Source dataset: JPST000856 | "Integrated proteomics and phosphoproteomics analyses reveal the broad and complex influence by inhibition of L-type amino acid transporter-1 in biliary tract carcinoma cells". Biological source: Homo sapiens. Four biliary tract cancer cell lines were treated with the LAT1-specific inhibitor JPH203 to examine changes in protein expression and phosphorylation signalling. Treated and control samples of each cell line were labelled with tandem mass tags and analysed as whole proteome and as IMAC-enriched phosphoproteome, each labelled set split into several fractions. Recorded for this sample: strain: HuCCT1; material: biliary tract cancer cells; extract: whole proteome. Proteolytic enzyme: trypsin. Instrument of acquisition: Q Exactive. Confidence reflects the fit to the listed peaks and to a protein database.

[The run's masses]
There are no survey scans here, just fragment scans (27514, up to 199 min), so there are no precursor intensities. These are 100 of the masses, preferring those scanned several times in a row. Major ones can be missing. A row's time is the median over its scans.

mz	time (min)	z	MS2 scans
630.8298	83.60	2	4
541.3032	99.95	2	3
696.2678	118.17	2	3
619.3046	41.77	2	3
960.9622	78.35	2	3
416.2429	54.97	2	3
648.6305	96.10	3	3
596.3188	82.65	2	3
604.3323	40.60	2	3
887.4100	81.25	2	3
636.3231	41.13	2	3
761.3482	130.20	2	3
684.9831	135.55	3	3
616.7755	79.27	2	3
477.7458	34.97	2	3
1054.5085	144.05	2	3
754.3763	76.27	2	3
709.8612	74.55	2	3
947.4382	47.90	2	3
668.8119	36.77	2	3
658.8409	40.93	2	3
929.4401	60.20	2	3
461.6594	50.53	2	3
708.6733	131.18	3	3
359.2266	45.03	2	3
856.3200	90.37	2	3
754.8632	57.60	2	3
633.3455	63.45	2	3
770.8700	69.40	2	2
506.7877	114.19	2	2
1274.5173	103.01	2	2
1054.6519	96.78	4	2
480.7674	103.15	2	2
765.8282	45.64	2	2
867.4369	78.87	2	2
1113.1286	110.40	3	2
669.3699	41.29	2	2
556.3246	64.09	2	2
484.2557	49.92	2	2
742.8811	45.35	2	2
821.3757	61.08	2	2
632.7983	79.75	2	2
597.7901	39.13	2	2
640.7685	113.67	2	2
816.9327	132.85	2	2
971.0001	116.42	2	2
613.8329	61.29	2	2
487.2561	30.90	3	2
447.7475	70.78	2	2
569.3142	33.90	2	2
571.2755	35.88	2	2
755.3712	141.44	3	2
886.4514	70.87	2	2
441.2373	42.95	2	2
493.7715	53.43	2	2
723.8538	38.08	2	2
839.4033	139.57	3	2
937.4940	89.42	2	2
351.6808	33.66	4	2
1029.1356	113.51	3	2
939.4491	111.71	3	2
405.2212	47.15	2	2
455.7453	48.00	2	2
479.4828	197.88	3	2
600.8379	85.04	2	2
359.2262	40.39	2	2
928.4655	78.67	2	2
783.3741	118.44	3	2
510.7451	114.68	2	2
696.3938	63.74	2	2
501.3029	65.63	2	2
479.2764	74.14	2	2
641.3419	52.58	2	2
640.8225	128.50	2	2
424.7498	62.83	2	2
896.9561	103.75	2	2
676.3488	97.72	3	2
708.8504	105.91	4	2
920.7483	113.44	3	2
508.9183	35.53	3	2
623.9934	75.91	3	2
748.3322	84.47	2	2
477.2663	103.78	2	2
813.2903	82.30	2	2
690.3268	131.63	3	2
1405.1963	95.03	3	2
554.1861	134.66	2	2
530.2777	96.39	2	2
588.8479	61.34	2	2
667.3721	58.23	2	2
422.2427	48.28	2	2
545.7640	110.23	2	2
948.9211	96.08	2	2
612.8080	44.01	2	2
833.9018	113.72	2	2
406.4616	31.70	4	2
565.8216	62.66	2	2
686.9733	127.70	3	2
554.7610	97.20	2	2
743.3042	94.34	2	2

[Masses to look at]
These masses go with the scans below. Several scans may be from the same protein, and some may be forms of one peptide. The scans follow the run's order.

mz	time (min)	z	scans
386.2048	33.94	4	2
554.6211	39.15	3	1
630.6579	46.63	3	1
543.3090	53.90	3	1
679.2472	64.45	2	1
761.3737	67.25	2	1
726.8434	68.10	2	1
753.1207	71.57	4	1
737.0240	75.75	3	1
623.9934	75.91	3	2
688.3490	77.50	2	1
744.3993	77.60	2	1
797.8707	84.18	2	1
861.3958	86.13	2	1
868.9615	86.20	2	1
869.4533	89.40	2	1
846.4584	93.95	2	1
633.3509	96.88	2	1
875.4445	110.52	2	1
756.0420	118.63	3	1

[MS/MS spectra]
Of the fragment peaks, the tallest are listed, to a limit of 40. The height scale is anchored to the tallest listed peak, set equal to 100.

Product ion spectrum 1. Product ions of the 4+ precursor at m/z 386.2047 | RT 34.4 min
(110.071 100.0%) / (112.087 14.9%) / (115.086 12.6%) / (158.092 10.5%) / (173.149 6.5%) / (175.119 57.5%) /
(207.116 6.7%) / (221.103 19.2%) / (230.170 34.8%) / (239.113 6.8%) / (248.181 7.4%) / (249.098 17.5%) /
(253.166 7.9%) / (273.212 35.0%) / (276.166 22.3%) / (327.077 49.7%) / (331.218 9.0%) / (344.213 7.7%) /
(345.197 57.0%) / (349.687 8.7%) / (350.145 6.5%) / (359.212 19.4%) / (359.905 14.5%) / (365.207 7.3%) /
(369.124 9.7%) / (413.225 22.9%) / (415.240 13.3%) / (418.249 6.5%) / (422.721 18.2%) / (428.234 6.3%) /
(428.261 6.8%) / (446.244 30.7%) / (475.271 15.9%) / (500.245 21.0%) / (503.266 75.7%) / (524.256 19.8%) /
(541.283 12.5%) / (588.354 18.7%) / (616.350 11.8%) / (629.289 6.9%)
Peak annotations: {"y1 +R": 175.12, "y2 +R": 331.22, "y5^2 +EHT": 349.69, "b1 +(tmt)-D": 345.20, "b4^2 +LRN(deam)": 365.21, "b5^2 +D": 422.72, "y1-NH3": 158.09, "y3-NH3": 415.24, "int(LRN(deam)D)": 500.25, "int(EHTR)": 524.26, "imm H": 110.07, "imm R-NH3": 112.09, "intact tag": 230.17}
Putative IDs:
#1 (tmt)-DLRN(deam)DEHTRR 0.95
Protein: Transforming protein RhoA (RHOA, P61586)

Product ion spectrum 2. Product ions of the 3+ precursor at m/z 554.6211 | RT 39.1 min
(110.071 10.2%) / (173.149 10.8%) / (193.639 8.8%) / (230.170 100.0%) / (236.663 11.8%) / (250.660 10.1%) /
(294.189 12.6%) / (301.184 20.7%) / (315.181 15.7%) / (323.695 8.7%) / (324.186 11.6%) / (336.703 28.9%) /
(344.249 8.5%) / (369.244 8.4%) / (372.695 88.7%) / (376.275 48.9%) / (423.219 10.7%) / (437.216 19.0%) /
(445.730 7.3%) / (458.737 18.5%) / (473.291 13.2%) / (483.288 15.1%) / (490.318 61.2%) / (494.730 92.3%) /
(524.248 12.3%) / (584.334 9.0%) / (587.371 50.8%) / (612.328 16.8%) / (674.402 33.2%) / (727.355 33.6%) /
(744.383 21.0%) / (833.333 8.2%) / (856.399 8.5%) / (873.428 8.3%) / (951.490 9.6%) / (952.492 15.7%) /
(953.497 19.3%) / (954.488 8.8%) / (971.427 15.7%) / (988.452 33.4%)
Peak annotations: {"y1 +K(tmt)": 376.28, "y2 +N": 490.32, "y3 +P": 587.37, "y3^2": 294.19, "y4 +S": 674.40, "b1^2 +(tmt)-R": 193.64, "b2^2 +N": 250.66, "b3^2 +E": 315.18, "b4 +D": 744.38, "b4^2": 372.70, "b5 +E": 873.43, "b5^2": 437.22, "b6 +D": 988.45, "b6^2": 494.73, "y2-NH3": 473.29, "b2-NH3": 483.29, "b3-NH3": 612.33, "b4-NH3": 727.36, "b5-NH3": 856.40, "b6-NH3": 971.43, "intact tag": 230.17}
Putative IDs:
#1 (tmt)-RNEDEDSPNK(tmt) 0.99
Protein: Large ribosomal subunit protein eL31 (RPL31, P62899)

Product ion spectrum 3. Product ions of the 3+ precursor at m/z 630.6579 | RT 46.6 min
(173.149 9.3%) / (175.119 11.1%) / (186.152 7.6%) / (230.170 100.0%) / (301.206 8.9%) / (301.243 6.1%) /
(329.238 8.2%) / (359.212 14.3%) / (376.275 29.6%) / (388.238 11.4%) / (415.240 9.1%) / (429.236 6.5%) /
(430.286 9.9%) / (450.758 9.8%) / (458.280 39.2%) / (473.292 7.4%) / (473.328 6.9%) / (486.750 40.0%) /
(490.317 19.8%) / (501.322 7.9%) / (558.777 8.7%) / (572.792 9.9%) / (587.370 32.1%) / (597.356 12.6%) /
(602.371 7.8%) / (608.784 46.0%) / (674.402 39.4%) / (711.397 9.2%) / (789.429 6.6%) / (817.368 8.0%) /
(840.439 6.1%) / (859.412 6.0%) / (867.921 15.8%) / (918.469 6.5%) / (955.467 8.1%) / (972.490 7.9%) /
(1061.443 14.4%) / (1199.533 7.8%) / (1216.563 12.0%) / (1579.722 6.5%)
Against scan 2, the neutral mass is about 228.11 Da heavier. The peaks in common include that scan's y1, y2, y3 and y4. Moved by the same mass, divided by the ion's charge: that scan's b3^2 to 429.24 (b4^2 here), b4 to 972.49 (b5 here), b4^2 to 486.75 (b5^2 here), b6 to 1216.56 (b7 here), b6^2 to 608.78 (b7^2 here).
Peak annotations: {"y1 +K(tmt)": 376.28, "y2 +N": 490.32, "y3 +P": 587.37, "y4 +S": 674.40, "y5 +D": 789.43, "y6 +E": 918.47, "b1 +(tmt)-K(succ)": 458.28, "b4^2 +RNE": 429.24, "b5 +D": 972.49, "b5^2": 486.75, "b7 +ED": 1216.56, "b7^2": 608.78, "y2-NH3": 473.29, "b2-NH3": 597.36, "b3-NH3": 711.40, "b4-NH3": 840.44, "b5-NH3": 955.47, "b7-NH3": 1199.53, "a1": 430.29, "intact tag": 230.17}
Putative IDs:
#1 (tmt)-K(succ)RNEDEDSPNK(tmt) 0.90
Protein: Large ribosomal subunit protein eL31 (RPL31, P62899)

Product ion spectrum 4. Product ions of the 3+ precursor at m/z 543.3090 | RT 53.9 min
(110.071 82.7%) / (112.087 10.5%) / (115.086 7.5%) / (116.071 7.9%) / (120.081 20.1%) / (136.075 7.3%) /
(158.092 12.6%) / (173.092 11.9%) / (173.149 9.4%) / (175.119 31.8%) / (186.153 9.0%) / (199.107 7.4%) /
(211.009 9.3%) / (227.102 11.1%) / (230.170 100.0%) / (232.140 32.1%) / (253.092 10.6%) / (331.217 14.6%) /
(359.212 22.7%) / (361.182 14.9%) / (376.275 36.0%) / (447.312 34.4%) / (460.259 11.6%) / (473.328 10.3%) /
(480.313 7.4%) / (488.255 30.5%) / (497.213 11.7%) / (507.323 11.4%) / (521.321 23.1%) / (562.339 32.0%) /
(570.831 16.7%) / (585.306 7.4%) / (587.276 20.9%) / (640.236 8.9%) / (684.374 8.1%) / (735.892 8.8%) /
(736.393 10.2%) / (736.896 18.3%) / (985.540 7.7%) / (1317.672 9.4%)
Peak annotations: {"y1 +R": 175.12, "y2 +G": 232.14, "y3 +E": 361.18, "y5 +PE": 587.28, "y8^2 +PVK(tmt)": 570.83, "b1 +(tmt)-Q(deam)": 359.21, "b2 +E": 488.26, "b3 +P": 585.31, "b4 +V": 684.37, "b5^2 +K(tmt)": 521.32, "y1-NH3": 158.09, "a1": 331.22, "a2": 460.26, "imm R-NH3": 112.09, "intact tag": 230.17}
Putative IDs:
#1 (tmt)-Q(deam)EPVK(tmt)PEEGR 0.99
Protein: Transforming protein RhoA (RHOA, P61586)

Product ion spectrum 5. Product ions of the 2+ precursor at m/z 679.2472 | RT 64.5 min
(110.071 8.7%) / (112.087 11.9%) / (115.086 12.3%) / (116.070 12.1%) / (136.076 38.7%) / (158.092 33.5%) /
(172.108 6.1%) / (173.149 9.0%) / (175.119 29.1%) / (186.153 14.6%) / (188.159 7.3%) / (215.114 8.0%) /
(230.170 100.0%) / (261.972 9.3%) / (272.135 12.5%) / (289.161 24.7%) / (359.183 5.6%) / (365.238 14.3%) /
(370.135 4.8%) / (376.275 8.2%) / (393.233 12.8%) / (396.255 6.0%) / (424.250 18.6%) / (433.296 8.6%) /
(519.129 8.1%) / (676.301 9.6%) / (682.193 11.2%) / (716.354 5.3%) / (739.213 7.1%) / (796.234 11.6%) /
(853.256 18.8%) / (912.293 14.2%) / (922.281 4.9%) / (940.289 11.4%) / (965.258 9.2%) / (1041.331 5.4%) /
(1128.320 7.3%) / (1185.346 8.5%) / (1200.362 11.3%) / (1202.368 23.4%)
Peak annotations: no ion series assigned
Putative IDs: no reliable match

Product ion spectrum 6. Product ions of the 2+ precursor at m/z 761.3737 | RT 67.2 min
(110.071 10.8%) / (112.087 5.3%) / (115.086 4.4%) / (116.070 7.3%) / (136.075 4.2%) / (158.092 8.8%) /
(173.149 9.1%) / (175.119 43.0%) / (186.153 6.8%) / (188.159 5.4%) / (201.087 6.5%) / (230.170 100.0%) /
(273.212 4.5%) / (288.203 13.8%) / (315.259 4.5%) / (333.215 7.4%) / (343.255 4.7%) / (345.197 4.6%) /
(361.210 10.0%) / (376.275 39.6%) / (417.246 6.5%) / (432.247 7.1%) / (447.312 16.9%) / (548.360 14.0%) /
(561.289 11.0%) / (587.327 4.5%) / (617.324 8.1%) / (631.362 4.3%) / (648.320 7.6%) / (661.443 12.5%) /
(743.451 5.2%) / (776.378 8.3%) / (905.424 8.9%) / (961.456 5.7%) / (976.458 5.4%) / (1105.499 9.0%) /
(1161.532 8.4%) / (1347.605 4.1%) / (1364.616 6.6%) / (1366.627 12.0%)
Peak annotations: {"y1 +R": 175.12, "y3 +LE": 417.25, "y5 +AE": 617.32, "y8 +SQE": 961.46, "y10 +AE": 1161.53, "b1 +(tmt)-M": 361.21, "b2 +A": 432.25, "b3 +E": 561.29, "b4 +S": 648.32, "b5 +Q": 776.38, "b6 +E": 905.42, "b7 +A": 976.46, "b8 +E": 1105.50, "y1-NH3": 158.09, "a1": 333.22, "imm R-NH3": 112.09, "intact tag": 230.17}
Putative IDs:
#1 (tmt)-MAESQEAELER 0.99
Protein: A-kinase anchor protein 9 (AKAP9, Q99996)

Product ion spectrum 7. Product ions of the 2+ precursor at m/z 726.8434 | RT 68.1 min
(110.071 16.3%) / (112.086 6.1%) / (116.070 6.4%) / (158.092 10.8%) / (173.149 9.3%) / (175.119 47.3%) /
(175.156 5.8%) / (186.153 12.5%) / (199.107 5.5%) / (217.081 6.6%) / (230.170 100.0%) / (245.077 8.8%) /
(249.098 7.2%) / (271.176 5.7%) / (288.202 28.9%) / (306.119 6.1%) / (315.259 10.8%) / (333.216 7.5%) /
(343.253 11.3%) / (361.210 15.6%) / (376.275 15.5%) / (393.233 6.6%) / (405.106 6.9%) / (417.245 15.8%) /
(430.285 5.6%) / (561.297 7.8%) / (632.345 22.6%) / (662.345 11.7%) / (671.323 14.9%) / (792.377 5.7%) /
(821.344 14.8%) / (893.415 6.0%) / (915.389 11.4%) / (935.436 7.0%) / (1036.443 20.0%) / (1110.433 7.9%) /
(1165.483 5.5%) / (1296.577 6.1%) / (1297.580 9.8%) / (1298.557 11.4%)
Peak annotations: {"y1 +R": 175.12, "y2 +I": 288.20, "y3 +Q(deam)": 417.25, "y6 +C(cam)ED": 821.34, "y9 +SSD": 1110.43, "b1 +(tmt)-L": 343.25, "b2 +S": 430.29, "b4 +SD": 632.35, "b5 +C(cam)": 792.38, "b7 +ED": 1036.44, "b8 +Q(deam)": 1165.48, "y1-NH3": 158.09, "y2-NH3": 271.18, "a1": 315.26, "int(DC(cam)E)": 405.11, "imm R-NH3": 112.09, "intact tag": 230.17}
Putative IDs:
#1 (tmt)-LSSDC(cam)EDQ(deam)IR 0.99
Protein: Golgi apparatus protein 1 (GLG1, Q92896)

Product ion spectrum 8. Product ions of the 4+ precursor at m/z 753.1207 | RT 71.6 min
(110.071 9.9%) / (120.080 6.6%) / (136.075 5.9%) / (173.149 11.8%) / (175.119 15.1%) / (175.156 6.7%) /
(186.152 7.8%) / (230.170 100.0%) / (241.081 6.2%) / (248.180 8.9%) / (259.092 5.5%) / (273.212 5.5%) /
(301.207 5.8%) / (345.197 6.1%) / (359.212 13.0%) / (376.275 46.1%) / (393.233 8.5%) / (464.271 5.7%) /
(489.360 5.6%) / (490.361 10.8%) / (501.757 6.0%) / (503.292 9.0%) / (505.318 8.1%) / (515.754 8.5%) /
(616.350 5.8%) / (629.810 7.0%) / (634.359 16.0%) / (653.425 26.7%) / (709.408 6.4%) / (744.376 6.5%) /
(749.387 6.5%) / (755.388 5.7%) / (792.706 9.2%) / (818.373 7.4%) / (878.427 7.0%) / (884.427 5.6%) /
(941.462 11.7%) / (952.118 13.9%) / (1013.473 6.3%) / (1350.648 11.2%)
Peak annotations: {"y1 +K(tmt)": 376.28, "y2 +E": 505.32, "y3 +E": 634.36, "y4 +D": 749.39, "y5 +E": 878.43, "y17^3": 884.43, "b1 +(tmt)-E": 359.21, "b6^2": 515.75, "b8^2 +VE": 629.81, "b15^3": 792.71, "y3-H2O": 616.35, "b4-NH3": 755.39, "b6-NH3": 1013.47, "intact tag": 230.17}
Putative IDs:
#1 (tmt)-EQREEEVEEEEK(tmt)EEDEEK(tmt) 0.90
Protein: HIRA-interacting protein 3 (HIRIP3, Q9BW71)

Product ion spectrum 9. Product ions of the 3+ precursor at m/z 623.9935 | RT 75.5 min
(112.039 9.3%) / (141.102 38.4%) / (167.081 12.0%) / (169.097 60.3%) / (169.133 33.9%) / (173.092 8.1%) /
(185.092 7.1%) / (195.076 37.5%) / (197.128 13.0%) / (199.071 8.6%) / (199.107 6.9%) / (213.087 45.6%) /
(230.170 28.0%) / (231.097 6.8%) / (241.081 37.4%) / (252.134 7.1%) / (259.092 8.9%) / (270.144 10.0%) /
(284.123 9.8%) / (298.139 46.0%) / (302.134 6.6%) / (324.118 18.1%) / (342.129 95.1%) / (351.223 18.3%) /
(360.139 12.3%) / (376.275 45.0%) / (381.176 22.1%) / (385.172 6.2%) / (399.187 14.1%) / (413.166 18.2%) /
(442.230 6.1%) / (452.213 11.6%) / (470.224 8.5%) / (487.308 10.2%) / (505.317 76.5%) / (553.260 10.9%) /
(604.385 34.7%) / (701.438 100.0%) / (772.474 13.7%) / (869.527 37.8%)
Peak annotations: {"y1 +K(tmt)": 376.28, "y2 +E": 505.32, "y3 +V": 604.39, "y4 +P": 701.44, "y4^2": 351.22, "y5 +A": 772.47, "y6 +P": 869.53, "b2 +(ac)-SE": 259.09, "b3 +T": 360.14, "y2-H2O": 487.31, "b2-H2O": 241.08, "b3-H2O": 342.13, "b4-H2O": 413.17, "a2": 231.10, "int(AP-CO)": 141.10, "int(AP)": 169.10, "int(PV-CO)": 169.13, "int(TA)": 173.09, "int(PV)": 197.13, "int(TP)": 199.11, "int(TAP-H2O)": 252.13, "int(TAP)": 270.14, "int(ETA-H2O)": 284.12, "int(PAE)": 298.14, "int(ETA)": 302.13, "int(ETAP)": 399.19, "int(PAETA)": 470.22, "intact tag": 230.17}
Putative IDs:
#1 (ac)-SETAPAETATPAPVEK(tmt) 0.99
Protein: Histone H1.5 (H1-5, P16401)

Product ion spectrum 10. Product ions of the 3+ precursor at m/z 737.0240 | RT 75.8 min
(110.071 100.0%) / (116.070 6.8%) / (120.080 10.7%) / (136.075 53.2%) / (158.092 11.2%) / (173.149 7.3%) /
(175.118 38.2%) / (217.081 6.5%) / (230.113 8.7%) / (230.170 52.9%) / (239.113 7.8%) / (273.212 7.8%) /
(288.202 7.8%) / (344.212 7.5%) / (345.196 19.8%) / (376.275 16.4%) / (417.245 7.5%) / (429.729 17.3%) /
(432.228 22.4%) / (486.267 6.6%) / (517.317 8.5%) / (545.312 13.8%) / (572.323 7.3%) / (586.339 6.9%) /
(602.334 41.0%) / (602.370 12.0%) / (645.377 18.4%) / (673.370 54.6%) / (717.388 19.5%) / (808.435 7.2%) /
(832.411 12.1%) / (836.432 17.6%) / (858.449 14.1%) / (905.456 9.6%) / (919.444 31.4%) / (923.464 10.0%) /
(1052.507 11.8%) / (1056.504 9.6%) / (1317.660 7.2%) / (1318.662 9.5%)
Peak annotations: {"y1 +R": 175.12, "y6": 717.39, "y7 +D": 832.41, "y8 +S": 919.44, "y9 +H": 1056.50, "b1 +(tmt)-D": 345.20, "b2 +S": 432.23, "b3 +L": 545.31, "b4 +G": 602.33, "b5 +A": 673.37, "b6 +Y": 836.43, "b7 +S": 923.46, "b8 +E": 1052.51, "y1-NH3": 158.09, "y4-NH3": 486.27, "b7-H2O": 905.46, "a3": 517.32, "a5": 645.38, "a6": 808.44, "int(SE)": 217.08, "int(TQ)": 230.11, "int(TH)": 239.11, "imm H": 110.07, "imm Y": 136.08, "intact tag": 230.17}
Putative IDs:
#1 (tmt)-DSLGAYSETHSDDVTQVR 0.99
Protein: WD repeat-containing protein 89 (WDR89, Q96FK6)

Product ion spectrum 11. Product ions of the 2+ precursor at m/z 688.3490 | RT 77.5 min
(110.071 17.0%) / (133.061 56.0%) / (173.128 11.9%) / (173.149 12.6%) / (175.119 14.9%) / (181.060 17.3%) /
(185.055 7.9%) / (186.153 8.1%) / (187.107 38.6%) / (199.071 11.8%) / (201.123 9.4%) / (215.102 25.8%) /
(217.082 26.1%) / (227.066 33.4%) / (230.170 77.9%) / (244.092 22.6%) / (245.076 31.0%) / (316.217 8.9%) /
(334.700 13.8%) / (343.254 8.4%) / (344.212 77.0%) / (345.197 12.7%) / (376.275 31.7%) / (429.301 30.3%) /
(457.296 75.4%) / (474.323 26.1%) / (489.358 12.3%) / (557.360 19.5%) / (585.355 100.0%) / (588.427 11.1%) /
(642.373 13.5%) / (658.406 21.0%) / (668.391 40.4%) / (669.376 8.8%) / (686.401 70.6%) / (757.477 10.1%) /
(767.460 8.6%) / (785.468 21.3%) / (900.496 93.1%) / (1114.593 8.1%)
Peak annotations: {"y1 +N": 133.06, "b1 +(tmt)-N": 344.21, "b2 +L": 457.30, "b3 +Q": 585.36, "b4 +T": 686.40, "b5 +V": 785.47, "b6 +N(deam)": 900.50, "b8 +VD": 1114.59, "y2-H2O": 244.09, "y2-NH3": 245.08, "b4-H2O": 668.39, "b4-NH3": 669.38, "b5-H2O": 767.46, "a1": 316.22, "a2": 429.30, "a3": 557.36, "a4": 658.41, "a5": 757.48, "int(TV-CO)": 173.13, "int(VN(deam)-CO)": 187.11, "int(TV)": 201.12, "int(VN(deam))": 215.10, "intact tag": 230.17}
Putative IDs:
#1 (tmt)-NLQTVN(deam)VDEN 0.99
Protein: Large ribosomal subunit protein eL31 (RPL31, P62899)

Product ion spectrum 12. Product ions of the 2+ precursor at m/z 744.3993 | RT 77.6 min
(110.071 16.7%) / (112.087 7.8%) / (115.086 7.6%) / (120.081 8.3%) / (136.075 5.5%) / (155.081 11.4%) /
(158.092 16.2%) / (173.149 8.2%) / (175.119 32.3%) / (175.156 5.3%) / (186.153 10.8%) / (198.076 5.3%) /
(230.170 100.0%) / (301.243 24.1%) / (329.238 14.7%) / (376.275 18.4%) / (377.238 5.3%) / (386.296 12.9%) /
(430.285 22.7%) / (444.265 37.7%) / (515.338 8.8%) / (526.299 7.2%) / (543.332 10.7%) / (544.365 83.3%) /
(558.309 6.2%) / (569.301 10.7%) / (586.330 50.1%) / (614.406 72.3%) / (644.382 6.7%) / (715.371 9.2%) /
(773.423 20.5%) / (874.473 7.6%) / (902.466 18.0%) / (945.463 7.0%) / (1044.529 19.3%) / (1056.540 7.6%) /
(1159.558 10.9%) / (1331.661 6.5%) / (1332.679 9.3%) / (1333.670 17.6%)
Peak annotations: {"y1 +R": 175.12, "y6": 586.33, "y7 +Q(deam)": 715.37, "y9 +TE": 945.46, "y10 +V": 1044.53, "y11 +D": 1159.56, "b1 +(tmt)-V": 329.24, "b2 +D": 444.27, "b3 +V": 543.33, "b4 +T": 644.38, "b5 +E": 773.42, "b6 +Q(deam)": 902.47, "b8 +PG": 1056.54, "y1-NH3": 158.09, "y6-NH3": 569.30, "a1": 301.24, "a3": 515.34, "a6": 874.47, "int(PG)": 155.08, "imm R-NH3": 112.09, "intact tag": 230.17}
Putative IDs:
#1 (tmt)-VDVTEQ(deam)PGLSGR 0.99
Protein: Thioredoxin-related transmembrane protein 1 (TMX1, Q9H3N1)

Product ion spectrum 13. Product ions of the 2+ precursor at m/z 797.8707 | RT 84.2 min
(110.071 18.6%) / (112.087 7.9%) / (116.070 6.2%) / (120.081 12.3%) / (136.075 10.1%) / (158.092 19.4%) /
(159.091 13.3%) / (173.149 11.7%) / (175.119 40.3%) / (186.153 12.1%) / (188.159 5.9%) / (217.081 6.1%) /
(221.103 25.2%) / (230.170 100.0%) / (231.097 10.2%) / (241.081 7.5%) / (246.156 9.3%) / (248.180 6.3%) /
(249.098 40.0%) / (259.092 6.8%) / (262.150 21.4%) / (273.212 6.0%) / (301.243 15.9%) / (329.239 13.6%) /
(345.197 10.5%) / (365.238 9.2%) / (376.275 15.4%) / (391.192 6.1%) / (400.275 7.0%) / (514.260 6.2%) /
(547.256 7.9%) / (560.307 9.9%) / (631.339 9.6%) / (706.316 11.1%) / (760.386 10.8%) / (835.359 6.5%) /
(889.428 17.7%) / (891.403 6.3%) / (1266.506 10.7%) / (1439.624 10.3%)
Peak annotations: {"y1 +R": 175.12, "y2 +S": 262.15, "y3 +E": 391.19, "y5 +WQ(deam)": 706.32, "y6 +E": 835.36, "y10": 1266.51, "b1 +(tmt)-V": 329.24, "b2 +A": 400.28, "b3 +C(cam)": 560.31, "b4 +A": 631.34, "b5 +E": 760.39, "b6 +E": 889.43, "y1-NH3": 158.09, "a1": 301.24, "imm R-NH3": 112.09, "imm W": 159.09, "intact tag": 230.17}
Putative IDs:
#1 (tmt)-VAC(cam)AEEWQ(deam)ESR 0.98
Protein: TIP41-like protein (TIPRL, O75663)

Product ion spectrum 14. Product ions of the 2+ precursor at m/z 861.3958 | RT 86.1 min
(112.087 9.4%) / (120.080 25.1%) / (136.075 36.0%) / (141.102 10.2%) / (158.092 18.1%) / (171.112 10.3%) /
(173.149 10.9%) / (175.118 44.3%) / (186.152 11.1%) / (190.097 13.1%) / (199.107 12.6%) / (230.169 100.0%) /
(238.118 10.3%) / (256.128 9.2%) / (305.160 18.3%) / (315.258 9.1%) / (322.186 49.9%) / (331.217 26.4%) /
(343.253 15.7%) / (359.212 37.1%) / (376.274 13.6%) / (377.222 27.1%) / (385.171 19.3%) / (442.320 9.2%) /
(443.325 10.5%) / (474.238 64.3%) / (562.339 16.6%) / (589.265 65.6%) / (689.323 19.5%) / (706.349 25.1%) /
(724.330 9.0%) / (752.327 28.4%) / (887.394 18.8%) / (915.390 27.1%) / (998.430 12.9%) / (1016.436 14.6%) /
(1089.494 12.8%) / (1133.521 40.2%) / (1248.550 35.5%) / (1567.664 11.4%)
Peak annotations: {"y1 +R": 175.12, "y2 +F": 322.19, "y6": 706.35, "y9 +YYT": 1133.52, "y10 +D": 1248.55, "b1 +(tmt)-E": 359.21, "b2 +N(deam)": 474.24, "b3 +D": 589.27, "b4 +Y": 752.33, "b5 +Y": 915.39, "b6 +T": 1016.44, "y1-NH3": 158.09, "y2-NH3": 305.16, "y6-NH3": 689.32, "b6-H2O": 998.43, "a1": 331.22, "a4": 724.33, "a5": 887.39, "int(TP-CO)": 171.11, "int(TP)": 199.11, "int(PTG-H2O)": 238.12, "int(PTG)": 256.13, "int(PTGE)": 385.17, "imm R-NH3": 112.09, "imm F": 120.08, "imm Y": 136.08, "intact tag": 230.17}
Putative IDs:
#1 (tmt)-EN(deam)DYYTPTGEFR 0.99
Protein: Dolichyl-diphosphooligosaccharide--protein glycosyltransferase subunit STT3A (STT3A, P46977)

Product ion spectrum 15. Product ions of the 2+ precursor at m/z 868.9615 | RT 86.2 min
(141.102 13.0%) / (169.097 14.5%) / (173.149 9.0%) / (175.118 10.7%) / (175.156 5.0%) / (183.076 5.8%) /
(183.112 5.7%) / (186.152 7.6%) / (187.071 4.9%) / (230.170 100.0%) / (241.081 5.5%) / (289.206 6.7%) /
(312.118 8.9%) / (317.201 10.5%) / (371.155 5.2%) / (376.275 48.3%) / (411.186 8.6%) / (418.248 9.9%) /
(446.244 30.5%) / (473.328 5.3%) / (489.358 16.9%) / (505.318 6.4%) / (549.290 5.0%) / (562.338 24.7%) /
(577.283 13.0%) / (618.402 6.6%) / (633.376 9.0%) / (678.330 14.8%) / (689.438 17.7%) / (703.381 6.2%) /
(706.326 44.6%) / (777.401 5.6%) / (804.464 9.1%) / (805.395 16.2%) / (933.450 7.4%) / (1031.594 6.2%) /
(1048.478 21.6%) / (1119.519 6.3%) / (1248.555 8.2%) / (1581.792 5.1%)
Peak annotations: {"y1 +K(tmt)": 376.28, "y2 +L": 489.36, "y3 +E": 618.40, "y4 +A": 689.44, "y5 +D": 804.46, "y7 +VQ": 1031.59, "b1 +(tmt)-S": 317.20, "b2 +E": 446.24, "b3 +M": 577.28, "b4 +E": 706.33, "b5 +V": 805.40, "b6 +Q": 933.45, "b7 +D": 1048.48, "b8 +A": 1119.52, "b9 +E": 1248.56, "a1": 289.21, "a2": 418.25, "a3": 549.29, "a4": 678.33, "a5": 777.40, "int(DA)": 187.07, "intact tag": 230.17}
Putative IDs:
#1 (tmt)-SEMEVQDAELK(tmt) 0.99
Protein: Proliferation-associated protein 2G4 (PA2G4, Q9UQ80)

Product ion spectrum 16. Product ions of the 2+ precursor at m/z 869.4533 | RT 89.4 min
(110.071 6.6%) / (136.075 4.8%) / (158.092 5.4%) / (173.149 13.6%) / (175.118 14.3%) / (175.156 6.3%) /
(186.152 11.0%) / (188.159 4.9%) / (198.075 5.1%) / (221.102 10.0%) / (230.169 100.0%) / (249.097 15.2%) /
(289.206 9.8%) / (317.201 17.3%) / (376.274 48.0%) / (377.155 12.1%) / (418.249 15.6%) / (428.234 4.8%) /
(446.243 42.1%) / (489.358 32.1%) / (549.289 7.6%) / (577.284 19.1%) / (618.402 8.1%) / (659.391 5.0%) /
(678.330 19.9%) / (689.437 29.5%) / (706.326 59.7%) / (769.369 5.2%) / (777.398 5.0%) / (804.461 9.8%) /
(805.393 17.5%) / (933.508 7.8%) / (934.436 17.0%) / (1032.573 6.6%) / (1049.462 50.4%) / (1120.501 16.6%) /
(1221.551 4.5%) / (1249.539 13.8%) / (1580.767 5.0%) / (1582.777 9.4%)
Against scan 15, the neutral mass is about 0.98 Da heavier. Recurring here: scan 15's b3, b4, b5, y1, y2, y3, y4 and y5. Shifted by that mass: scan 15's b6 to 934.44, b7 to 1049.46, b8 to 1120.50, b9 to 1249.54, y7 to 1032.57.
Peak annotations: {"y1 +K(tmt)": 376.27, "y2 +L": 489.36, "y3 +E": 618.40, "y4 +A": 689.44, "y5 +D": 804.46, "y6 +Q(deam)": 933.51, "y7 +V": 1032.57, "b1 +(tmt)-S": 317.20, "b2 +E": 446.24, "b3 +M": 577.28, "b4 +E": 706.33, "b5 +V": 805.39, "b6 +Q(deam)": 934.44, "b7 +D": 1049.46, "b8 +A": 1120.50, "b9 +E": 1249.54, "b2-H2O": 428.23, "a1": 289.21, "a2": 418.25, "a3": 549.29, "a4": 678.33, "a5": 777.40, "a9": 1221.55, "intact tag": 230.17}
Putative IDs:
#1 (tmt)-SEMEVQ(deam)DAELK(tmt) 0.99
Protein: Proliferation-associated protein 2G4 (PA2G4, Q9UQ80)

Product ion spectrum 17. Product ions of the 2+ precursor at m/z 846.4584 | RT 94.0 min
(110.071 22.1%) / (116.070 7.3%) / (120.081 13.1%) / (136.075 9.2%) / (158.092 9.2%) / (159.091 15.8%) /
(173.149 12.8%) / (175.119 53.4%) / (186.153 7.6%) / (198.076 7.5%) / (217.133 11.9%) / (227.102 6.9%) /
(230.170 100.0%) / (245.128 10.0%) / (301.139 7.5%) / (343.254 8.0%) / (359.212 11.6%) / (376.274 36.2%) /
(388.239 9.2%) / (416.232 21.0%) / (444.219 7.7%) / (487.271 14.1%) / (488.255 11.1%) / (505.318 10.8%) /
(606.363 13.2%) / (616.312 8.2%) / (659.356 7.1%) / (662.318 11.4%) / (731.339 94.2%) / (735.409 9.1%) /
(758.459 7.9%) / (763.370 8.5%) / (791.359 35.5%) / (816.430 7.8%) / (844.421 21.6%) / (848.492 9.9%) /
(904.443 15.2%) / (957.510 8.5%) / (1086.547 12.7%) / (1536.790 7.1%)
Peak annotations: {"y1 +K(tmt)": 376.27, "y2 +E": 505.32, "y3 +T": 606.36, "y4 +E": 735.41, "y5 +L": 848.49, "b2 +(tmt)-GE": 416.23, "b3 +A": 487.27, "b4 +E": 616.31, "b5 +D": 731.34, "b6 +I": 844.42, "b7 +L": 957.51, "b8 +E": 1086.55, "a2": 388.24, "a6": 816.43, "intact tag": 230.17}
Putative IDs:
#1 (tmt)-GEAEDILETEK(tmt) 0.99
Protein: Plasminogen receptor (KT) (PLGRKT, Q9HBL7)
Another precursor seems to contribute: (tmt)-EESSELEQPFAQDTSSVGPDR, charge 3, m/z 846.40; its peaks: y1 175.12, y4 444.22, b2 488.26, b4 662.32, b5 791.36, b6 904.44

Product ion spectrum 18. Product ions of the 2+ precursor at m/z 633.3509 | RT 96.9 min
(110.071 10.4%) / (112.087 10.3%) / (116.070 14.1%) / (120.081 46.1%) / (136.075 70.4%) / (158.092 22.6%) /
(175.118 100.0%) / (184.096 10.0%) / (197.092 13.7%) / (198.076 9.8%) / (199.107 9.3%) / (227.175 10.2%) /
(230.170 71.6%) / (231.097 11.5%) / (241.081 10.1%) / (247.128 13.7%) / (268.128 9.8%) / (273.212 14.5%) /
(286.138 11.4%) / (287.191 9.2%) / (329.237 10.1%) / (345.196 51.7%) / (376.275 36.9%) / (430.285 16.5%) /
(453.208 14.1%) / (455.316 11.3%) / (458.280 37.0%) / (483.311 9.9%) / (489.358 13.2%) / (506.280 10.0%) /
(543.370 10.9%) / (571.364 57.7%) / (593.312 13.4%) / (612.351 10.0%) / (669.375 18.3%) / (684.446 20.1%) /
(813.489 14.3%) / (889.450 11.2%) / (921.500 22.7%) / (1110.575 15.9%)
Peak annotations: {"y1 +R": 175.12, "y3 +YD": 453.21, "y7": 921.50, "b1 +(tmt)-D": 345.20, "b2 +I": 458.28, "b3 +L": 571.36, "b4 +I": 684.45, "b5 +Q(deam)": 813.49, "y1-NH3": 158.09, "a2": 430.29, "a3": 543.37, "int(IL)": 227.18, "imm R-NH3": 112.09, "imm Y": 136.08, "intact tag": 230.17}
Putative IDs:
#1 (tmt)-DILIQ(deam)YDR 0.99
Protein: Small ribosomal subunit protein uS9 (RPS16, P62249)

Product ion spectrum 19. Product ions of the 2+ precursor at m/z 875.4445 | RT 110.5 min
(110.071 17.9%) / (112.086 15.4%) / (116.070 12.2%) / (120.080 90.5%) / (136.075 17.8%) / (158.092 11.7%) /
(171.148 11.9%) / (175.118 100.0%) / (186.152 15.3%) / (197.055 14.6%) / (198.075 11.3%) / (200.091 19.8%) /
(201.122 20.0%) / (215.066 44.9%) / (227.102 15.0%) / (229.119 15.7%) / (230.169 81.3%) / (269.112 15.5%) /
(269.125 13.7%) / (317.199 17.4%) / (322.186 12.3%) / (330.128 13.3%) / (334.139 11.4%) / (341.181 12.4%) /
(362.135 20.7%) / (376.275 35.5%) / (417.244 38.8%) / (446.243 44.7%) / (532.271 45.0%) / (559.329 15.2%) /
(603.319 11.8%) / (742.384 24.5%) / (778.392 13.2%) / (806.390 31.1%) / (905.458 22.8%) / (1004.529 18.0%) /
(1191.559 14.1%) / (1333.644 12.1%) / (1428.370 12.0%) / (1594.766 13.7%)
Peak annotations: {"y1 +R": 175.12, "y3 +IE": 417.24, "y4 +D": 532.27, "y10": 1191.56, "b1 +(tmt)-S": 317.20, "b2 +Q(deam)": 446.24, "b3 +L": 559.33, "b5 +SC(cam)": 806.39, "b6 +V": 905.46, "b7 +V": 1004.53, "b10 +VDD": 1333.64, "y1-NH3": 158.09, "a5": 778.39, "int(VDD)": 330.13, "imm R-NH3": 112.09, "intact tag": 230.17}
Putative IDs:
#1 (tmt)-SQ(deam)LSC(cam)VVVDDIER 0.99
Protein: Vesicle-fusing ATPase (NSF, P46459)

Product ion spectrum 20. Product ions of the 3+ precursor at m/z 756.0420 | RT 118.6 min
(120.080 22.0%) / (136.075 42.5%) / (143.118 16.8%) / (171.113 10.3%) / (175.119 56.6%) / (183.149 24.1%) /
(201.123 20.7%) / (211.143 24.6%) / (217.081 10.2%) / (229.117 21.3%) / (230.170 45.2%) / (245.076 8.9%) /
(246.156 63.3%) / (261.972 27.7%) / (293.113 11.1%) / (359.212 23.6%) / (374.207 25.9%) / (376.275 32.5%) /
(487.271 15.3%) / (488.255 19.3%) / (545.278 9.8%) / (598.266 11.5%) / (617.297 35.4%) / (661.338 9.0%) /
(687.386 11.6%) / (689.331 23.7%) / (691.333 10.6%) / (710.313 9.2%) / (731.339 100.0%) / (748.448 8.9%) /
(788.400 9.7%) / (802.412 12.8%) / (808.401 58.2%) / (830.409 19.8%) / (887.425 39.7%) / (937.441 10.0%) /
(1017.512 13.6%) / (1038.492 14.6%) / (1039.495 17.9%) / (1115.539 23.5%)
Peak annotations: {"y1 +R": 175.12, "y4 +YMQ(deam)": 598.27, "y6 +PL": 808.40, "y7 +E": 937.44, "y8 +T": 1038.49, "b1 +(tmt)-E": 359.21, "b2 +E": 488.26, "b3 +E": 617.30, "b4 +N": 731.34, "b5 +V": 830.41, "b6 +G": 887.43, "b8 +ID": 1115.54, "a5": 802.41, "int(GI-CO)": 143.12, "int(GI)": 171.11, "int(PL-CO)": 183.15, "int(ID-CO)": 201.12, "int(PL)": 211.14, "int(ID)": 229.12, "int(PLY)": 374.21, "imm Y": 136.08, "intact tag": 230.17, "y8 isotope": 1039.50}
Putative IDs:
#1 (tmt)-EEENVGIDITEPLYMQ(deam)R 0.98
Protein: DNA replication licensing factor MCM4 (MCM4, P33991)

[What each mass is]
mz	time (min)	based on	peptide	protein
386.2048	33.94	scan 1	(tmt)-DLRN(deam)DEHTRR	RHOA
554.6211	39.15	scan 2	(tmt)-RNEDEDSPNK(tmt)	RPL31
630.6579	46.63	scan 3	(tmt)-K(succ)RNEDEDSPNK(tmt)	RPL31
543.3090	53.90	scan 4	(tmt)-Q(deam)EPVK(tmt)PEEGR	RHOA
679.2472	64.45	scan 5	unknown	-
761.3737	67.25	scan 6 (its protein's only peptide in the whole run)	(tmt)-MAESQEAELER	AKAP9 (rests on one peptide)
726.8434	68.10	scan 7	(tmt)-LSSDC(cam)EDQ(deam)IR	GLG1
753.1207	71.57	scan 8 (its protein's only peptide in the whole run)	(tmt)-EQREEEVEEEEK(tmt)EEDEEK(tmt)	HIRIP3 (rests on one peptide)
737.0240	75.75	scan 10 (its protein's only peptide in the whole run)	(tmt)-DSLGAYSETHSDDVTQVR	WDR89 (rests on one peptide)
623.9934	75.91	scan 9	(ac)-SETAPAETATPAPVEK(tmt)	H1-5
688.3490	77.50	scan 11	(tmt)-NLQTVN(deam)VDEN	RPL31
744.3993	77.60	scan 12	(tmt)-VDVTEQ(deam)PGLSGR	TMX1
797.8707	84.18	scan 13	(tmt)-VAC(cam)AEEWQ(deam)ESR	TIPRL
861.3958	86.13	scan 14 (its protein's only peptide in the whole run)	(tmt)-EN(deam)DYYTPTGEFR	STT3A (rests on one peptide)
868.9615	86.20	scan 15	(tmt)-SEMEVQDAELK(tmt)	PA2G4
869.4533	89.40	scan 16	(tmt)-SEMEVQ(deam)DAELK(tmt)	PA2G4
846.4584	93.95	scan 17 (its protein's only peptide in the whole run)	(tmt)-GEAEDILETEK(tmt)	PLGRKT (rests on one peptide)
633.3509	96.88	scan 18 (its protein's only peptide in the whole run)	(tmt)-DILIQ(deam)YDR	RPS16 (rests on one peptide)
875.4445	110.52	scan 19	(tmt)-SQ(deam)LSC(cam)VVVDDIER	NSF
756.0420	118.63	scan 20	(tmt)-EEENVGIDITEPLYMQ(deam)R	MCM4

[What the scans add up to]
- Scans 1 and 4: 2 peptides of Transforming protein RhoA (RHOA, P61586). These scans cover residues 120-129 and 136-145 of its 193 residues.
- Scans 2, 3 and 11: 3 peptides of Large ribosomal subunit protein eL31 (RPL31, P62899). These scans cover residues 91-101 and 116-125 of its 125 residues.